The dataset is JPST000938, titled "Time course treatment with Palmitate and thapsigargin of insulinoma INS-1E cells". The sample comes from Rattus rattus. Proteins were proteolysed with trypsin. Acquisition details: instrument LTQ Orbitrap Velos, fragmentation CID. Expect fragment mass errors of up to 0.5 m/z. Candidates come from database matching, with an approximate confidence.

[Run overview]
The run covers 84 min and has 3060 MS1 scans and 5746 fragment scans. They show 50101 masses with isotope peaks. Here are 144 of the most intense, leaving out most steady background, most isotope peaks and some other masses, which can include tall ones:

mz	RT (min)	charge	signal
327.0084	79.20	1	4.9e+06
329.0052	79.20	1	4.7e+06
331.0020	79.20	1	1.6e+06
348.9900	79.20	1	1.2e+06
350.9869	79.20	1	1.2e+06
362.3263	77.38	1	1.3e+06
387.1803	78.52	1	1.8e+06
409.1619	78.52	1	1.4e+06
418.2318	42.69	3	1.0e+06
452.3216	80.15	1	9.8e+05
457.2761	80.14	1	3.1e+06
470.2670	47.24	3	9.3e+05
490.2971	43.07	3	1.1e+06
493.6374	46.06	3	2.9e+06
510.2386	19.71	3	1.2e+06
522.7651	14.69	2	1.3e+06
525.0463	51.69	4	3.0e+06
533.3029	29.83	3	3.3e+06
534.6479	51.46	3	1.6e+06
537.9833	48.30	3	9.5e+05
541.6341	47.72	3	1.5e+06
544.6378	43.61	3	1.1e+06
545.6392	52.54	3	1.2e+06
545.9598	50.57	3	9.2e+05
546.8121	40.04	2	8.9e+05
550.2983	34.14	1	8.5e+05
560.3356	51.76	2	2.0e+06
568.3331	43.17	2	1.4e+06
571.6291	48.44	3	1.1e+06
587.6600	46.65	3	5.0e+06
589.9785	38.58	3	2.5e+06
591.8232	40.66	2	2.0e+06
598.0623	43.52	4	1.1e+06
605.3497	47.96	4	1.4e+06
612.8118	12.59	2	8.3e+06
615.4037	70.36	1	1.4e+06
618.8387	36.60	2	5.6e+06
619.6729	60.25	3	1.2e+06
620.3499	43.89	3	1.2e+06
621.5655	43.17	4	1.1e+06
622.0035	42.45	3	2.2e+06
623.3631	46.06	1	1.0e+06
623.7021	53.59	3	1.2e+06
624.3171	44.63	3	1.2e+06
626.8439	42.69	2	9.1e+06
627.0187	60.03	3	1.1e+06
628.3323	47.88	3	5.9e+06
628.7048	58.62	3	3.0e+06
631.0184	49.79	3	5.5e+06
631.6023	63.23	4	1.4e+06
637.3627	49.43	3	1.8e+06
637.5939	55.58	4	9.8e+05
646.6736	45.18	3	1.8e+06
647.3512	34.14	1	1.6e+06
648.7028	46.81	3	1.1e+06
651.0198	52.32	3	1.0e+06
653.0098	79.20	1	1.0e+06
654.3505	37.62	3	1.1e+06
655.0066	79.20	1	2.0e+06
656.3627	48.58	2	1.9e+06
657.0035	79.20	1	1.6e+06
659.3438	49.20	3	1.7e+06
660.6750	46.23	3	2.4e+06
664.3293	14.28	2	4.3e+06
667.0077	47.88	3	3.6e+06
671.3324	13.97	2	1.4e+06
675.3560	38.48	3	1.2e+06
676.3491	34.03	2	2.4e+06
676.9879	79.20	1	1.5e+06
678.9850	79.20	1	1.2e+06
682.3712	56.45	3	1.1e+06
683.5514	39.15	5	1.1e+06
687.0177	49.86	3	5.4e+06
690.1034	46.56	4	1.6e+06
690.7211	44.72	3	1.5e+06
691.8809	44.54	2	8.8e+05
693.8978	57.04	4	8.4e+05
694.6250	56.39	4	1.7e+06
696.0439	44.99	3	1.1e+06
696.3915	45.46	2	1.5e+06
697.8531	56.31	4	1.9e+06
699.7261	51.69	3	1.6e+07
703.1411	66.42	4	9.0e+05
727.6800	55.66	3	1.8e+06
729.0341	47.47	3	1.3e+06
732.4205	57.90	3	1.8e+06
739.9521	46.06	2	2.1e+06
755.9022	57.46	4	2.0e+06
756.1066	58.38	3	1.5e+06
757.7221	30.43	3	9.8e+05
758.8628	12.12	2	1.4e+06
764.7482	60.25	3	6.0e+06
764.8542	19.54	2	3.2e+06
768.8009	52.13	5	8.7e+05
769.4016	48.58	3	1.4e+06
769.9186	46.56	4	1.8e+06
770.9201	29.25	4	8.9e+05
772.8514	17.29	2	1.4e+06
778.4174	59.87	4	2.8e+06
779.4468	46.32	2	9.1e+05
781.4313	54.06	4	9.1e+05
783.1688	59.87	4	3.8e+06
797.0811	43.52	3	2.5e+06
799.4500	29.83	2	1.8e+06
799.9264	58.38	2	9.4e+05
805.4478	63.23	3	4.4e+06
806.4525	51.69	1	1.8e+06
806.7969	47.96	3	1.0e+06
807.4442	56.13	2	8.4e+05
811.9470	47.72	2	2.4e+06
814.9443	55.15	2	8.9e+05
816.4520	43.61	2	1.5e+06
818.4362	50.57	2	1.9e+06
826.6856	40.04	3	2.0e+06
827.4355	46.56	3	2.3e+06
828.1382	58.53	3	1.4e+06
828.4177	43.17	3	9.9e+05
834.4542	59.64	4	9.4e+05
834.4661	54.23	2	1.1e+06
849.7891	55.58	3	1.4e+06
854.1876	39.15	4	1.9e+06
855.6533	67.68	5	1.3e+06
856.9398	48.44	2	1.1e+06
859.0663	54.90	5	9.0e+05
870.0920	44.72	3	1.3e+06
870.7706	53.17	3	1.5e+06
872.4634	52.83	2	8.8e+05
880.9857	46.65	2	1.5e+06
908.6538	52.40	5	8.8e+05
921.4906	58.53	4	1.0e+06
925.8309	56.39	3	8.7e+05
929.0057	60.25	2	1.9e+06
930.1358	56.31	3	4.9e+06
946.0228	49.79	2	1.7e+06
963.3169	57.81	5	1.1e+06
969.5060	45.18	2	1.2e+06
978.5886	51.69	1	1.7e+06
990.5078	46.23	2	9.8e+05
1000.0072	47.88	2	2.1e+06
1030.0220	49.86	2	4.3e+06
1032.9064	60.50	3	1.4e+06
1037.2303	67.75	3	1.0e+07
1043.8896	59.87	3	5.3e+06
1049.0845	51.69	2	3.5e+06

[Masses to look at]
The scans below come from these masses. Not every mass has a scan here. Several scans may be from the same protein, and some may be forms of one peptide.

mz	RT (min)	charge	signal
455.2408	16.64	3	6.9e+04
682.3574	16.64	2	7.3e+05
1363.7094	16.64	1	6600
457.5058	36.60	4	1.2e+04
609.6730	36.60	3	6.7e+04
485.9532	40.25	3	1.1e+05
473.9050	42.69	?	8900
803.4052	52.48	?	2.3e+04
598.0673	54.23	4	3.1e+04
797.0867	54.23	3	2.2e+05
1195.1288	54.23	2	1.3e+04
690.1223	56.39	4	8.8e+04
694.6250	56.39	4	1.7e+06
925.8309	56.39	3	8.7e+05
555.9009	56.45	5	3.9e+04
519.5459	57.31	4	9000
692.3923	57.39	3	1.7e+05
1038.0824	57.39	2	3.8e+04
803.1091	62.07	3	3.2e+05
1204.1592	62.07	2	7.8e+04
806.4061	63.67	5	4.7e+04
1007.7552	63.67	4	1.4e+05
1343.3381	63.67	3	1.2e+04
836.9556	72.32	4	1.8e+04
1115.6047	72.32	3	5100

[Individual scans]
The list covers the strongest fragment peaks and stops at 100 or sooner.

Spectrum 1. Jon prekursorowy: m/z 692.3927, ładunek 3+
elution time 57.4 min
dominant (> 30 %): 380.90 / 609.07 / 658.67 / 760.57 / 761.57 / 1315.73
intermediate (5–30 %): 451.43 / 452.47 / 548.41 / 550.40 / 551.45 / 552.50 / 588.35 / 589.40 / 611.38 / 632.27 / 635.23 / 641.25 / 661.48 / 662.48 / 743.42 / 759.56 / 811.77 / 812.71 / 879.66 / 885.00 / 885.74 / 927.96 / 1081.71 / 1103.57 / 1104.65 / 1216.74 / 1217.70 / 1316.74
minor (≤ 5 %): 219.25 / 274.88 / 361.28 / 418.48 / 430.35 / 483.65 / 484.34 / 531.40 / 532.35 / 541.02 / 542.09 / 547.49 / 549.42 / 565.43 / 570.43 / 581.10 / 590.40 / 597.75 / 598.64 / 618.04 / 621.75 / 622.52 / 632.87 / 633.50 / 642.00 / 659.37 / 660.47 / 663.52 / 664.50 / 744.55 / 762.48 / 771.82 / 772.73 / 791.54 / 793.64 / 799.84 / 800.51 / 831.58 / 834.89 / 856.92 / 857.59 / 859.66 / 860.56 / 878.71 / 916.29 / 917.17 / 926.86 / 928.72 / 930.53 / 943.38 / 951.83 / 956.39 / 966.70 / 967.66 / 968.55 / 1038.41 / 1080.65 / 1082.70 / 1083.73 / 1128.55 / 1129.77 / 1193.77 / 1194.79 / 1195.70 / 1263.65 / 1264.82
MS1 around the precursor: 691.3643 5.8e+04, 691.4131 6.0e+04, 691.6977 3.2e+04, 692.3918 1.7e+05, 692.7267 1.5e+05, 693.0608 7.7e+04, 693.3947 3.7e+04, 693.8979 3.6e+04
Candidates:
1. [iTRAQ8plex]-IYYPDFIVPDPK[iTRAQ8plex]: almost certain, 99%
Peak labels:
451.43	y1
548.41	y2
760.57	y4
380.90	y4++
859.66	y5
618.04	y8++
418.48	b1
1103.57	b6
1216.74	b7
609.07	b7++
1315.73	b8
658.67	b8++
452.47	y1 13C
549.42	y2 13C
761.57	y4 13C
1104.65	b6 13C
1217.70	b7 13C
1316.74	b8 13C

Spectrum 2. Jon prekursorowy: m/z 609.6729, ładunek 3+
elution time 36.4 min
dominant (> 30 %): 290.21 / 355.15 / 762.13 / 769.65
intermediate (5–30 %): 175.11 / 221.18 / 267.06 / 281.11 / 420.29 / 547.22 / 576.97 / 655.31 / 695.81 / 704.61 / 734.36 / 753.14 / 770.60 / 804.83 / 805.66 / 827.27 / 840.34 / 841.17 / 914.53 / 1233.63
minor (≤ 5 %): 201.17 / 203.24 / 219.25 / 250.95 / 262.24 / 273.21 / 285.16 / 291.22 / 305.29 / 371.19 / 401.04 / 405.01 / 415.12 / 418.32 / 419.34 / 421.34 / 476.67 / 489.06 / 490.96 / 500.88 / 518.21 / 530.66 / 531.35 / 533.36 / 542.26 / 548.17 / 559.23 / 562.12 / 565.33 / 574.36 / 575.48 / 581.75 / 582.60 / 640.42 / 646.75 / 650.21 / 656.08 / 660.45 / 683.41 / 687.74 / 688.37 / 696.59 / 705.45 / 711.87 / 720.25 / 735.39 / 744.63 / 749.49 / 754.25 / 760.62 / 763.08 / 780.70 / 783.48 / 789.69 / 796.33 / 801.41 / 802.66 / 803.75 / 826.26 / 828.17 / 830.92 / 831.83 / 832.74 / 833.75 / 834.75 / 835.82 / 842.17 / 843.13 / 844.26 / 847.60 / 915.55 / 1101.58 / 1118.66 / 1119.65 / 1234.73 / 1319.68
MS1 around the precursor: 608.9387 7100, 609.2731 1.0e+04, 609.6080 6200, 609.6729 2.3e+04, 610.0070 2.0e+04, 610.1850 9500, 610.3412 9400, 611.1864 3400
Candidates:
1. [iTRAQ8plex]-DQK[iTRAQ8plex]LSELDDR: almost certain, 99%
Peak labels:
175.11	y1
290.21	y2
518.21	y4
734.36	y6
640.42	y8++
704.61	y9++
420.29	b1
769.65	b8++
827.27	b9++
531.35	b2-NH3
695.81	y9-NH3++ or y9-H2O++
421.34	b1 13C
735.39	y6 13C

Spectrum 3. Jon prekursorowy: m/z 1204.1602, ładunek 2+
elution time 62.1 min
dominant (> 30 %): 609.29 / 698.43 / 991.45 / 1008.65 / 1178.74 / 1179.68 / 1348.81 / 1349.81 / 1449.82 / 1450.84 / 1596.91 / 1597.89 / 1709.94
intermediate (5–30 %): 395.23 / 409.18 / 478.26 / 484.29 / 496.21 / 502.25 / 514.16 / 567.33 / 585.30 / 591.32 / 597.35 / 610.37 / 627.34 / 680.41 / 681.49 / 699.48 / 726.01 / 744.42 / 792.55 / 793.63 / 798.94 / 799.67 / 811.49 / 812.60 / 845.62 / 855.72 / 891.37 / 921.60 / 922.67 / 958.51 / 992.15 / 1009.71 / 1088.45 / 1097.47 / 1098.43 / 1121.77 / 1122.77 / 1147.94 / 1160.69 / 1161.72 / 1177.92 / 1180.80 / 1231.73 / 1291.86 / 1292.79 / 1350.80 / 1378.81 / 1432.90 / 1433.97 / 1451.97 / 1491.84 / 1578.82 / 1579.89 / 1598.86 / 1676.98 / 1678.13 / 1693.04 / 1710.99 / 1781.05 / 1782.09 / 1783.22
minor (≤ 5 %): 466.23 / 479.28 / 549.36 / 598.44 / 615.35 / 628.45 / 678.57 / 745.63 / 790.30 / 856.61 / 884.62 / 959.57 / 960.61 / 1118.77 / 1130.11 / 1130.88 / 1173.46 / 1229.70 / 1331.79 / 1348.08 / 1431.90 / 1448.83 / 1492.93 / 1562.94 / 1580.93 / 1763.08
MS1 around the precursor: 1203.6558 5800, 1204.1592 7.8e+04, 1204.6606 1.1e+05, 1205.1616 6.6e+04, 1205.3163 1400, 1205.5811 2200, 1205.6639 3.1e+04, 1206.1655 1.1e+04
Candidates:
1. [Acetyl]-ATPDSLALFTGLGLSENK[iTRAQ8plex]AR: almost certain, 99%
Peak labels:
678.57	y3
792.55	y4
921.60	y5
1008.65	y6
1121.77	y7
1178.74	y8
1291.86	y9
1348.81	y10
1449.82	y11
1596.91	y12
1709.94	y13
855.72	y13++
1781.05	y14
991.45	y16++
1097.47	y18++
1147.94	y19++
514.16	b5
627.34	b6
698.43	b7
811.49	b8
958.51	b9
1229.70	b12
1160.69	y8-H2O
1161.72	y8-NH3
1331.79	y10-NH3
1431.90	y11-H2O
1432.90	y11-NH3
1693.04	y13-NH3
1763.08	y14-H2O
409.18	b4-H2O
496.21	b5-H2O
609.29	b6-H2O
680.41	b7-H2O
628.45	b6 13C
681.49	b7-H2O 13C
699.48	b7 13C
793.63	y4 13C
812.60	b8 13C
922.67	y5 13C
959.57	b9 13C
1009.71	y6 13C
1122.77	y7 13C
1179.68	y8 13C
1292.79	y9 13C
1349.81	y10 13C
1433.97	y11-NH3 13C
1450.84	y11 13C
1597.89	y12 13C
1710.99	y13 13C
1782.09	y14 13C

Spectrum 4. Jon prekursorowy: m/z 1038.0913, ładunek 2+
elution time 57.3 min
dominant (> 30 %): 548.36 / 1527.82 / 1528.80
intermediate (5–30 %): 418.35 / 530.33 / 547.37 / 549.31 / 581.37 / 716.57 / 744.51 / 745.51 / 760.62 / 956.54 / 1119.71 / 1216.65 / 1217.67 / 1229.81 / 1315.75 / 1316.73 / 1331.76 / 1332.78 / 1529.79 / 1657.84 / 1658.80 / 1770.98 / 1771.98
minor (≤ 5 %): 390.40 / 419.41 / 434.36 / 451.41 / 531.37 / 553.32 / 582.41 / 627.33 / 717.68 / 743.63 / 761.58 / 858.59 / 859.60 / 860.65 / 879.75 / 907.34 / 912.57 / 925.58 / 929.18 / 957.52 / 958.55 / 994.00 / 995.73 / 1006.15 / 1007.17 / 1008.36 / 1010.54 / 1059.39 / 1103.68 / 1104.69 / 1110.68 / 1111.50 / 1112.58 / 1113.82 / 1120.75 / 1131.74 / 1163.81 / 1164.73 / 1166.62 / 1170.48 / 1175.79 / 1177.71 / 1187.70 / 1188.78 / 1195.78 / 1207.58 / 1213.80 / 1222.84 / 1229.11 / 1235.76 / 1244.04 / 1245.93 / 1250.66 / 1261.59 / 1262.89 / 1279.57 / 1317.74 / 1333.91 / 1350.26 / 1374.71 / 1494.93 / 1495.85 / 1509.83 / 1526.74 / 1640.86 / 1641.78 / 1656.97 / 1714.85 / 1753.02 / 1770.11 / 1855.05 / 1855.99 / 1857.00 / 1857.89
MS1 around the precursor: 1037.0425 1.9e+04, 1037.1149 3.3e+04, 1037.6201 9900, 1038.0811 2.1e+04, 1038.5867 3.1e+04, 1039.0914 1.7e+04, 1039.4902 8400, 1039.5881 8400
The same neutral mass as scan 1, in a different charge state and at about the same time. The peaks in common include scan 1's b1, b6, b7, b8, y1, y2, y4 and y5.
Candidates:
1. [iTRAQ8plex]-IYYPDFIVPDPK[iTRAQ8plex]: highly likely, 90%
Peak labels:
451.41	y1
548.36	y2
760.62	y4
859.60	y5
1119.71	y7
1331.76	y9
1494.93	y10
1657.84	y11
418.35	b1
581.37	b2
744.51	b3
956.54	b5
1103.68	b6
1216.65	b7
1315.75	b8
1527.82	b10
530.33	y2-H2O
1640.86	y11-NH3
1509.83	b10-H2O
390.40	a1
553.32	a2
716.57	a3
419.41	b1 13C
549.31	y2 13C
582.41	b2 13C
745.51	b3 13C
761.58	y4 13C
860.65	y5 13C
957.52	b5 13C
1104.69	b6 13C
1120.75	y7 13C
1316.73	b8 13C
1332.78	y9 13C
1495.85	y10 13C
1528.80	b10 13C
1641.78	y11-NH3 13C
1658.80	y11 13C

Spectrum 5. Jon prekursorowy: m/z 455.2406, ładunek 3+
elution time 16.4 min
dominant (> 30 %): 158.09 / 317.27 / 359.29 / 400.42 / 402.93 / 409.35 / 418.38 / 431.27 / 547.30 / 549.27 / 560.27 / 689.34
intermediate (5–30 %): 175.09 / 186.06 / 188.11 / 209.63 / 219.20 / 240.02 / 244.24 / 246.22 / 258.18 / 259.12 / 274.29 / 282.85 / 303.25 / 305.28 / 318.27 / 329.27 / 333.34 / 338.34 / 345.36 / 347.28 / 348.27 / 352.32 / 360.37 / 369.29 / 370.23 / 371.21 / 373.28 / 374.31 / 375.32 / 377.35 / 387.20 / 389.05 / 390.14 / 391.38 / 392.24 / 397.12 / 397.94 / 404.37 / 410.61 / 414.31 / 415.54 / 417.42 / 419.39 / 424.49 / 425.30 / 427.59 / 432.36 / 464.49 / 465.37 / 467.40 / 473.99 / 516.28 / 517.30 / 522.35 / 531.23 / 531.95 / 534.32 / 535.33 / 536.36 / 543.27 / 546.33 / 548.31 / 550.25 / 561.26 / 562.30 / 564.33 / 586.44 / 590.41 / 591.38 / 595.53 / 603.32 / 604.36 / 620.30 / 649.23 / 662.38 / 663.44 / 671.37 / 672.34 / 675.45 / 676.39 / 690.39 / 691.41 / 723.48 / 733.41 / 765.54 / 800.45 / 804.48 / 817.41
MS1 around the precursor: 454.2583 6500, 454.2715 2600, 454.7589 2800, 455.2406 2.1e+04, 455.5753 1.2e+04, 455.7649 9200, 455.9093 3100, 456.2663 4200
Candidates:
1. [iTRAQ8plex]-LEQEEQQR: almost certain, 99%
Peak labels:
175.09	y1
303.25	y2
431.27	y3
560.27	y4
689.34	y5
345.36	y5++
817.41	y6
409.35	y6++
473.99	y7++
418.38	b1
547.30	b2
675.45	b3
804.48	b4
402.93	b4++
467.40	b5++
595.53	b7++
158.09	y1-NH3
671.37	y5-H2O
672.34	y5-NH3
419.39	b1 13C
432.36	y3 13C
548.31	b2 13C
561.26	y4 13C
676.39	b3 13C
690.39	y5 13C

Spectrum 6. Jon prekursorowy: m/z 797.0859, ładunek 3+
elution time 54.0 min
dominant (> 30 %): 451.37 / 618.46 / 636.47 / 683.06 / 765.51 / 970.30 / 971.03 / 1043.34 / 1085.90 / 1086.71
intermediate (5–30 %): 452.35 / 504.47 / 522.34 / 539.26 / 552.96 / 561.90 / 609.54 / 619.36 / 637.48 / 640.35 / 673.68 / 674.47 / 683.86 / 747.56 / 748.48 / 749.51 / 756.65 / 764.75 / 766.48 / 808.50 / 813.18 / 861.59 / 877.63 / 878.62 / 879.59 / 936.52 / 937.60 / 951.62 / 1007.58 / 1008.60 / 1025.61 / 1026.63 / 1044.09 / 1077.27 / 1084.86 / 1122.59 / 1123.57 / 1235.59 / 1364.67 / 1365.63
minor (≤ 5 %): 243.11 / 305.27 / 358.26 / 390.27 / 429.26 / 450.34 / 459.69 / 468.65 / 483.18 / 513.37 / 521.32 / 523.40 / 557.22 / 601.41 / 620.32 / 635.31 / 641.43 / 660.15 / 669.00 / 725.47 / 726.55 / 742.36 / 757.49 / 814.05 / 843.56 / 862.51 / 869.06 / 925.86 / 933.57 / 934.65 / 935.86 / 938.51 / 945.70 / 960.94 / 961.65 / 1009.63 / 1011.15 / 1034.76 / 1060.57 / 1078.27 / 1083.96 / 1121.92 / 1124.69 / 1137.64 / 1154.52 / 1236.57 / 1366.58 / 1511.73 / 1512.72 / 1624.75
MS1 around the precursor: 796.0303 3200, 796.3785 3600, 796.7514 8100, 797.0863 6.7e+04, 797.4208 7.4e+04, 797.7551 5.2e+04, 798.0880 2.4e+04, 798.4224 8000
Candidates:
1. [iTRAQ8plex]-SM[Oxidation]TPAQADLEFLENAK[iTRAQ8plex]: almost certain, 99%
Peak labels:
451.37	y1
522.34	y2
636.47	y3
765.51	y4
878.62	y5
1025.61	y6
513.37	y6++
539.26	b2
640.35	b3
808.50	b5
936.52	b6
1007.58	b7
1122.59	b8
561.90	b8++
1235.59	b9
1364.67	b10
683.06	b10++
1511.73	b11
756.65	b11++
813.18	b12++
877.63	b13++
934.65	b14++
970.30	b15++
748.48	y4-NH3
861.59	y5-NH3
1137.64	y7-NH3
521.32	b2-H2O
618.46	b9++ or y3-H2O
747.56	b11-H2O++ or y4-H2O
452.35	y1 13C
523.40	y2 13C
637.48	y3 13C
641.43	b3 13C
749.51	y4-NH3 13C
766.48	y4 13C
862.51	y5-NH3 13C
879.59	y5 13C
937.60	b6 13C
1026.63	y6 13C
1123.57	b8 13C
1236.57	b9 13C
1365.63	b10 13C
1512.72	b11 13C

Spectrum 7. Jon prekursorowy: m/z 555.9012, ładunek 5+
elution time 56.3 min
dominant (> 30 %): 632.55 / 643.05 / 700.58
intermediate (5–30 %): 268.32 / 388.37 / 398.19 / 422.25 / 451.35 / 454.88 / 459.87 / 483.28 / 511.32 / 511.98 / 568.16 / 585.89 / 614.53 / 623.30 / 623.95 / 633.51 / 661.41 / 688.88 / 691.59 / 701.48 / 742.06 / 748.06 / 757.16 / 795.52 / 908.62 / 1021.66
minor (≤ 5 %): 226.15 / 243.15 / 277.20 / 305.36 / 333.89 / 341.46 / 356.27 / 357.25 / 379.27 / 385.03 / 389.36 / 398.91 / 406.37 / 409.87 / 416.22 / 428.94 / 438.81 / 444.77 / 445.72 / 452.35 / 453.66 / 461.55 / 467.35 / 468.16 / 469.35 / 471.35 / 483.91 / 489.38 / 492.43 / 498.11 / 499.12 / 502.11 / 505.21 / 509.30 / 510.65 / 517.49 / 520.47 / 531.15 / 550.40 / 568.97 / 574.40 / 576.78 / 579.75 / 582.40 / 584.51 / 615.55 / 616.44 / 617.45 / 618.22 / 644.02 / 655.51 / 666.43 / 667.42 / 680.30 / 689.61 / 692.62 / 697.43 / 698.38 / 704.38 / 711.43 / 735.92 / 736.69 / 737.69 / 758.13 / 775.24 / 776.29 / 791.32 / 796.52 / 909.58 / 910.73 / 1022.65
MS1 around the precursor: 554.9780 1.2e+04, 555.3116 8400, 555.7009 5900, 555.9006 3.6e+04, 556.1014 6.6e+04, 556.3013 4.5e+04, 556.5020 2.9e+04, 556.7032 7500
Candidates:
1. [iTRAQ8plex]-TM[Oxidation]LELLNQLDGFDSRGDVK[iTRAQ8plex]: almost certain, 99%
Peak labels:
451.35	y1
483.28	y6++
614.53	y8++
643.05	y9++
700.58	y10++
757.16	y11++
585.89	y13+++
661.41	y15+++
406.37	b1
666.43	b3
795.52	b4
908.62	b5
454.88	b5++
1021.66	b6
632.55	b8++
691.59	y10-H2O++
748.06	y11-H2O++
452.35	y1 13C
667.42	b3 13C
796.52	b4 13C
909.58	b5 13C
1022.65	b6 13C

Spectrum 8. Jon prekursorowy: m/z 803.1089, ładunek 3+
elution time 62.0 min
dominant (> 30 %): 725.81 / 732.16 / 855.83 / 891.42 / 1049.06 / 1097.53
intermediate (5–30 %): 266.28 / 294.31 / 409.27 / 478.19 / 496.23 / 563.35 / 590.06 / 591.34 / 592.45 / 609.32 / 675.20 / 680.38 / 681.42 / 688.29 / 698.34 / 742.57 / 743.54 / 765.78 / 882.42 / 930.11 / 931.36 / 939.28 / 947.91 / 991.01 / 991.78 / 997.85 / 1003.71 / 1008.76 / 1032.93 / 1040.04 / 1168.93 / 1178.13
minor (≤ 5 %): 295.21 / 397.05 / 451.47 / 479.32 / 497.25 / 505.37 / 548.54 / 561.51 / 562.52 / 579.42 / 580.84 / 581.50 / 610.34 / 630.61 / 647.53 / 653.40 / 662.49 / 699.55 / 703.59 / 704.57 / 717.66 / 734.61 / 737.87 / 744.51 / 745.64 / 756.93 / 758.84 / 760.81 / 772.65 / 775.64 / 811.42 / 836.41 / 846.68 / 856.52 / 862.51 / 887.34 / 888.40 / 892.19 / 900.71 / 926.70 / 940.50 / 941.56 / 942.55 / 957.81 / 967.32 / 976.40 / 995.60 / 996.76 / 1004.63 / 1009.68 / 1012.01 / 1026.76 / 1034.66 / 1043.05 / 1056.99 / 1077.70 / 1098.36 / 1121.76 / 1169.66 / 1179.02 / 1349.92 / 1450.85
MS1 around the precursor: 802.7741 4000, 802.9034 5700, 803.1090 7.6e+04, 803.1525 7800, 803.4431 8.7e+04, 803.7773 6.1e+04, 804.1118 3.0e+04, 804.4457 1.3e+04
Same neutral mass as scan 3, at another charge and at about the same time. Recurring here: scan 3's b7, b8, y7, y13++ and y18++.
Candidates:
1. [Acetyl]-ATPDSLALFTGLGLSENK[iTRAQ8plex]AR: almost certain, 99%
Peak labels:
1121.76	y7
590.06	y8++
675.20	y10++
725.81	y11++
855.83	y13++
891.42	y14++
947.91	y15++
1049.06	y17++
1097.53	y18++
732.16	y18+++
765.78	y19+++
698.34	b7
811.42	b8
478.19	y11-H2O+++
409.27	b4-H2O
496.23	b5-H2O
609.32	b6-H2O
680.38	b7-H2O
1040.04	y17-NH3++ or y17-H2O++
497.25	b5-H2O 13C
610.34	b6-H2O 13C
681.42	b7-H2O 13C

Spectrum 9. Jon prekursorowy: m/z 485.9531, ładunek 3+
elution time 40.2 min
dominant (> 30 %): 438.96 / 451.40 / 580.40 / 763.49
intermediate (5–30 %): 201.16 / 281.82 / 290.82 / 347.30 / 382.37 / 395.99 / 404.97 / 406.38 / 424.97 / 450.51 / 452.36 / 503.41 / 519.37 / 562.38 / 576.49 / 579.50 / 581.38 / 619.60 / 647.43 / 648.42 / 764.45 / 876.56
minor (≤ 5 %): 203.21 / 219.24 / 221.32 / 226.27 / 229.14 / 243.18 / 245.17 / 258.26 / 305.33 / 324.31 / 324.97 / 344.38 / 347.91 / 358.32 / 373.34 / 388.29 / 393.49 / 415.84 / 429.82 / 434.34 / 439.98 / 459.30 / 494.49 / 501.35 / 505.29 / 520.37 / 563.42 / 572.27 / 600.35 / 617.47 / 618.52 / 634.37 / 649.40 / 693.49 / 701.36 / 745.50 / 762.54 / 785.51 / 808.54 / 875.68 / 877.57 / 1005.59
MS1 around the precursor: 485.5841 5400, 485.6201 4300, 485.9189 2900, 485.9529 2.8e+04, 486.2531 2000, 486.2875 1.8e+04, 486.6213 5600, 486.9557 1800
Candidates:
1. [iTRAQ8plex]-TLEDLEK[iTRAQ8plex]: more likely than not, 65%
2. [iTRAQ8plex]-TLEDIEK[iTRAQ8plex]: less likely, 30%
I/L variants: identical fragment masses.
Peak labels for the first candidate:
451.40	y1
580.40	y2
290.82	y2++
693.49	y3
347.30	y3++
808.54	y4
404.97	y4++
406.38	b1
519.37	b2
648.42	b3
763.49	b4
382.37	b4++
876.56	b5
438.96	b5++
1005.59	b6
503.41	b6++
434.34	y1-NH3
562.38	y2-H2O
373.34	b4-H2O++
494.49	b6-H2O++
452.36	y1 13C
520.37	b2 13C
563.42	y2-H2O 13C
581.38	y2 13C
649.40	b3 13C
764.45	b4 13C
877.57	b5 13C

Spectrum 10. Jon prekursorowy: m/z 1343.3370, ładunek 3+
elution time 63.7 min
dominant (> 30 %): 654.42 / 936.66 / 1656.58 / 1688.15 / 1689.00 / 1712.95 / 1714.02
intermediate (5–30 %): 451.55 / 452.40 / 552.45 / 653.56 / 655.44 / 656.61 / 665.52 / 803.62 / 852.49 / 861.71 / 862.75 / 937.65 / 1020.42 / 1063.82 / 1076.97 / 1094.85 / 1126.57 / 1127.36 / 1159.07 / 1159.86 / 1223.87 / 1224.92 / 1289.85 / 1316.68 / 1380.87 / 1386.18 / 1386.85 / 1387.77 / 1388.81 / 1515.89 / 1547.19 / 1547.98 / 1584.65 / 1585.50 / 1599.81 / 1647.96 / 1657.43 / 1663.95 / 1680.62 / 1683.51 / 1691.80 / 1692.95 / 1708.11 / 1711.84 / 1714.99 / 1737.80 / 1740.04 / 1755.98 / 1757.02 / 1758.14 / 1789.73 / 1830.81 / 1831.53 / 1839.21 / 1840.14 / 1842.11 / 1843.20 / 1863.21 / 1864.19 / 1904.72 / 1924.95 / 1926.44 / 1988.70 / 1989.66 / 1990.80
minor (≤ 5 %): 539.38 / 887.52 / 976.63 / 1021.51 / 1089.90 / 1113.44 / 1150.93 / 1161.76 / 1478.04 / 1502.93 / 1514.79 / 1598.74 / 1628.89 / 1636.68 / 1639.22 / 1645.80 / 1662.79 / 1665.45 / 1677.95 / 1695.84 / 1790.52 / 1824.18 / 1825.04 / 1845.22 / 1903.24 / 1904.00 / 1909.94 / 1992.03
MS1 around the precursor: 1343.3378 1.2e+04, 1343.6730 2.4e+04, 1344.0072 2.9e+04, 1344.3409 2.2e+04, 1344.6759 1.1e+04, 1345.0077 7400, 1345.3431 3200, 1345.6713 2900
Candidates:
1. [iTRAQ8plex]-FSDPGQPM[Oxidation]SFVLEFHFEPNDYFTNPVLTK[iTRAQ8plex]: almost certain, 99%
Peak labels:
451.55	y1
552.45	y2
665.52	y3
861.71	y5
1223.87	y8
1386.85	y9
1712.95	y12
1842.11	y13
1063.82	y15++
1547.19	y23++
1688.15	y26++
539.38	b2
654.42	b3
936.66	b6
1755.98	b13
1584.65	b24++
655.44	b3 13C
862.75	y5 13C
937.65	b6 13C
1224.92	y8 13C
1387.77	y9 13C
1714.02	y12 13C
1843.20	y13 13C

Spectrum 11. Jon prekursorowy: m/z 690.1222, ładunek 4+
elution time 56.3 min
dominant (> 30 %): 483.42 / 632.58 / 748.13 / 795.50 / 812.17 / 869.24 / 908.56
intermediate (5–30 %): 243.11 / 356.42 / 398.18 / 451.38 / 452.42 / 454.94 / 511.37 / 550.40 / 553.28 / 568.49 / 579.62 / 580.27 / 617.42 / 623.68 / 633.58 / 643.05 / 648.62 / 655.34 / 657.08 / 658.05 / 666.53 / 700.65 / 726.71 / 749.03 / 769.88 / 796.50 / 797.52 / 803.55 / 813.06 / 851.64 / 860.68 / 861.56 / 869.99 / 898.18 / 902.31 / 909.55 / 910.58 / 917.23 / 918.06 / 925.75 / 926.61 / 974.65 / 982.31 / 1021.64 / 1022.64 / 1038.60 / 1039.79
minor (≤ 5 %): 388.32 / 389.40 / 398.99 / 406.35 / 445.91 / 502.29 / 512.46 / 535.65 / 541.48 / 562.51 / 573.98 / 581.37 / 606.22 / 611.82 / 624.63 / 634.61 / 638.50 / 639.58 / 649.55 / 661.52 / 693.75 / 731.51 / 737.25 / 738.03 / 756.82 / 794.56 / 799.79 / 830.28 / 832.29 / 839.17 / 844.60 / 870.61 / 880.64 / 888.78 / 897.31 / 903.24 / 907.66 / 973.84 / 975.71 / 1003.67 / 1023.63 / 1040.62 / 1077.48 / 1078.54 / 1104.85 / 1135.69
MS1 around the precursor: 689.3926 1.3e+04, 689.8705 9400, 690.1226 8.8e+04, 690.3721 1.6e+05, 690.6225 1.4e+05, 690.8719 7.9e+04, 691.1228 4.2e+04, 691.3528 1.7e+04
Candidates: no reliable match

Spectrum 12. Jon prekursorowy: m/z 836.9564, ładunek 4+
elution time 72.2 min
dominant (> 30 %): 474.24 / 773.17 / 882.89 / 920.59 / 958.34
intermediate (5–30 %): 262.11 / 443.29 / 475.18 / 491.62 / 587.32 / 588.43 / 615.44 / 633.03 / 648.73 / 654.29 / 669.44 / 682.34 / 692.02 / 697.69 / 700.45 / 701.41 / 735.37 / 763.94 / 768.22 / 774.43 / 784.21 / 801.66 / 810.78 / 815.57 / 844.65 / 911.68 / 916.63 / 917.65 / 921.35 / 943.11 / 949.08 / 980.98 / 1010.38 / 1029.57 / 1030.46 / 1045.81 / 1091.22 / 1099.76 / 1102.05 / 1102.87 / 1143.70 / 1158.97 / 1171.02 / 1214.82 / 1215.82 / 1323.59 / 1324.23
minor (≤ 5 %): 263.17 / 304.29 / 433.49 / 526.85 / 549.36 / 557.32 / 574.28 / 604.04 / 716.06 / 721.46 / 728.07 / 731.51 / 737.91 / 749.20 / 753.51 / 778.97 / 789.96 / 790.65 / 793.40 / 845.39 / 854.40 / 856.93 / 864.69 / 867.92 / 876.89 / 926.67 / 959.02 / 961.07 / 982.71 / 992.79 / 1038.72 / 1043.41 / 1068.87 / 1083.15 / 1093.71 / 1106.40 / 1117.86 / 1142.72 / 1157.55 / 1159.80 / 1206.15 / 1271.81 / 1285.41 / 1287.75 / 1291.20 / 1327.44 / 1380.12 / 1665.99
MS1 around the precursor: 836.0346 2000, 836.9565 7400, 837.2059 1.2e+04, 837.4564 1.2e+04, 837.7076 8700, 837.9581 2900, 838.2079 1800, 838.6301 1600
Candidates:
1. [iTRAQ8plex]-QQC[Carbamidomethyl]LM[Oxidation]ALDTFK[iTRAQ8plex]ELLITDLLPDSR: almost certain, 99%
Peak labels:
262.11	y2
474.24	y4
587.32	y5
700.45	y6
815.57	y7
916.63	y8
1029.57	y9
1142.72	y10
982.71	y14++
721.46	b3
1045.81	b12++
1102.05	b13++
1158.97	b14++
1323.59	b17++
475.18	y4 13C
588.43	y5 13C
917.65	y8 13C
1030.46	y9 13C

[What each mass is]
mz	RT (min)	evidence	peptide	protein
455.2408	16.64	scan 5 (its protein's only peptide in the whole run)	[iTRAQ8plex]-LEQEEQQR	Timm50 (rests on one peptide)
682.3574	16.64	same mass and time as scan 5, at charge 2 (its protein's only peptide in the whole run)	[iTRAQ8plex]-LEQEEQQR	Timm50 (rests on one peptide)
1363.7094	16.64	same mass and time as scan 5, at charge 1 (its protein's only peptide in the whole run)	[iTRAQ8plex]-LEQEEQQR	Timm50 (rests on one peptide)
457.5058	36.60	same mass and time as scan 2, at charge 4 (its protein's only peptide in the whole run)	[iTRAQ8plex]-DQK[iTRAQ8plex]LSELDDR	Vamp3 (or a close relative) (rests on one peptide)
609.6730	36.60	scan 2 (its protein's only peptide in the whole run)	[iTRAQ8plex]-DQK[iTRAQ8plex]LSELDDR	Vamp3 (or a close relative) (rests on one peptide)
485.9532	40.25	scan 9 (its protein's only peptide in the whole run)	[iTRAQ8plex]-TLEDLEK[iTRAQ8plex] (I or L uncertain)	Upf1 (rests on one peptide)
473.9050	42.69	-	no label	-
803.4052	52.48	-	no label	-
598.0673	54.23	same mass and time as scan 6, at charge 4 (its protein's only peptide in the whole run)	[iTRAQ8plex]-SM[Oxidation]TPAQADLEFLENAK[iTRAQ8plex]	Epb41 (rests on one peptide)
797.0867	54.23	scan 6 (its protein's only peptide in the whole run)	[iTRAQ8plex]-SM[Oxidation]TPAQADLEFLENAK[iTRAQ8plex]	Epb41 (rests on one peptide)
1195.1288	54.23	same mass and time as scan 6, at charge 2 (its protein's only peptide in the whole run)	[iTRAQ8plex]-SM[Oxidation]TPAQADLEFLENAK[iTRAQ8plex]	Epb41 (rests on one peptide)
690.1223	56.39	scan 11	no label	-
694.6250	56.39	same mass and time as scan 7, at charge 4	[iTRAQ8plex]-TM[Oxidation]LELLNQLDGFDSRGDVK[iTRAQ8plex]	Psmc1
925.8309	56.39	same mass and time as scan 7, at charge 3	[iTRAQ8plex]-TM[Oxidation]LELLNQLDGFDSRGDVK[iTRAQ8plex]	Psmc1
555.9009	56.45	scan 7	[iTRAQ8plex]-TM[Oxidation]LELLNQLDGFDSRGDVK[iTRAQ8plex]	Psmc1
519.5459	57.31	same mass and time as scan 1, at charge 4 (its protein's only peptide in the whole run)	[iTRAQ8plex]-IYYPDFIVPDPK[iTRAQ8plex]	Lig3 (rests on one peptide)
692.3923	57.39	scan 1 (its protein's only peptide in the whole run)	[iTRAQ8plex]-IYYPDFIVPDPK[iTRAQ8plex]	Lig3 (rests on one peptide)
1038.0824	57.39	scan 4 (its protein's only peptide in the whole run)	[iTRAQ8plex]-IYYPDFIVPDPK[iTRAQ8plex]	Lig3 (rests on one peptide)
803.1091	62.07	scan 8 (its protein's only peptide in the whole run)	[Acetyl]-ATPDSLALFTGLGLSENK[iTRAQ8plex]AR	Qars1 (rests on one peptide)
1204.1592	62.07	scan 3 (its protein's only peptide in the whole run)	[Acetyl]-ATPDSLALFTGLGLSENK[iTRAQ8plex]AR	Qars1 (rests on one peptide)
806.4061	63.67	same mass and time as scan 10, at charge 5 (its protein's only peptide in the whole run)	[iTRAQ8plex]-FSDPGQPM[Oxidation]SFVLEFHFEPNDYFTNPVLTK[iTRAQ8plex]	Nap1l4 (rests on one peptide)
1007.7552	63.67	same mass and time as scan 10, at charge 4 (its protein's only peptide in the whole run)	[iTRAQ8plex]-FSDPGQPM[Oxidation]SFVLEFHFEPNDYFTNPVLTK[iTRAQ8plex]	Nap1l4 (rests on one peptide)
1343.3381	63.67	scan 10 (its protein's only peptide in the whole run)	[iTRAQ8plex]-FSDPGQPM[Oxidation]SFVLEFHFEPNDYFTNPVLTK[iTRAQ8plex]	Nap1l4 (rests on one peptide)
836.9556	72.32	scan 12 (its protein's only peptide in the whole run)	[iTRAQ8plex]-QQC[Carbamidomethyl]LM[Oxidation]ALDTFK[iTRAQ8plex]ELLITDLLPDSR	Cebpz (rests on one peptide)
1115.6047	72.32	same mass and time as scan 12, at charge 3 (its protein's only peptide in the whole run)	[iTRAQ8plex]-QQC[Carbamidomethyl]LM[Oxidation]ALDTFK[iTRAQ8plex]ELLITDLLPDSR	Cebpz (rests on one peptide)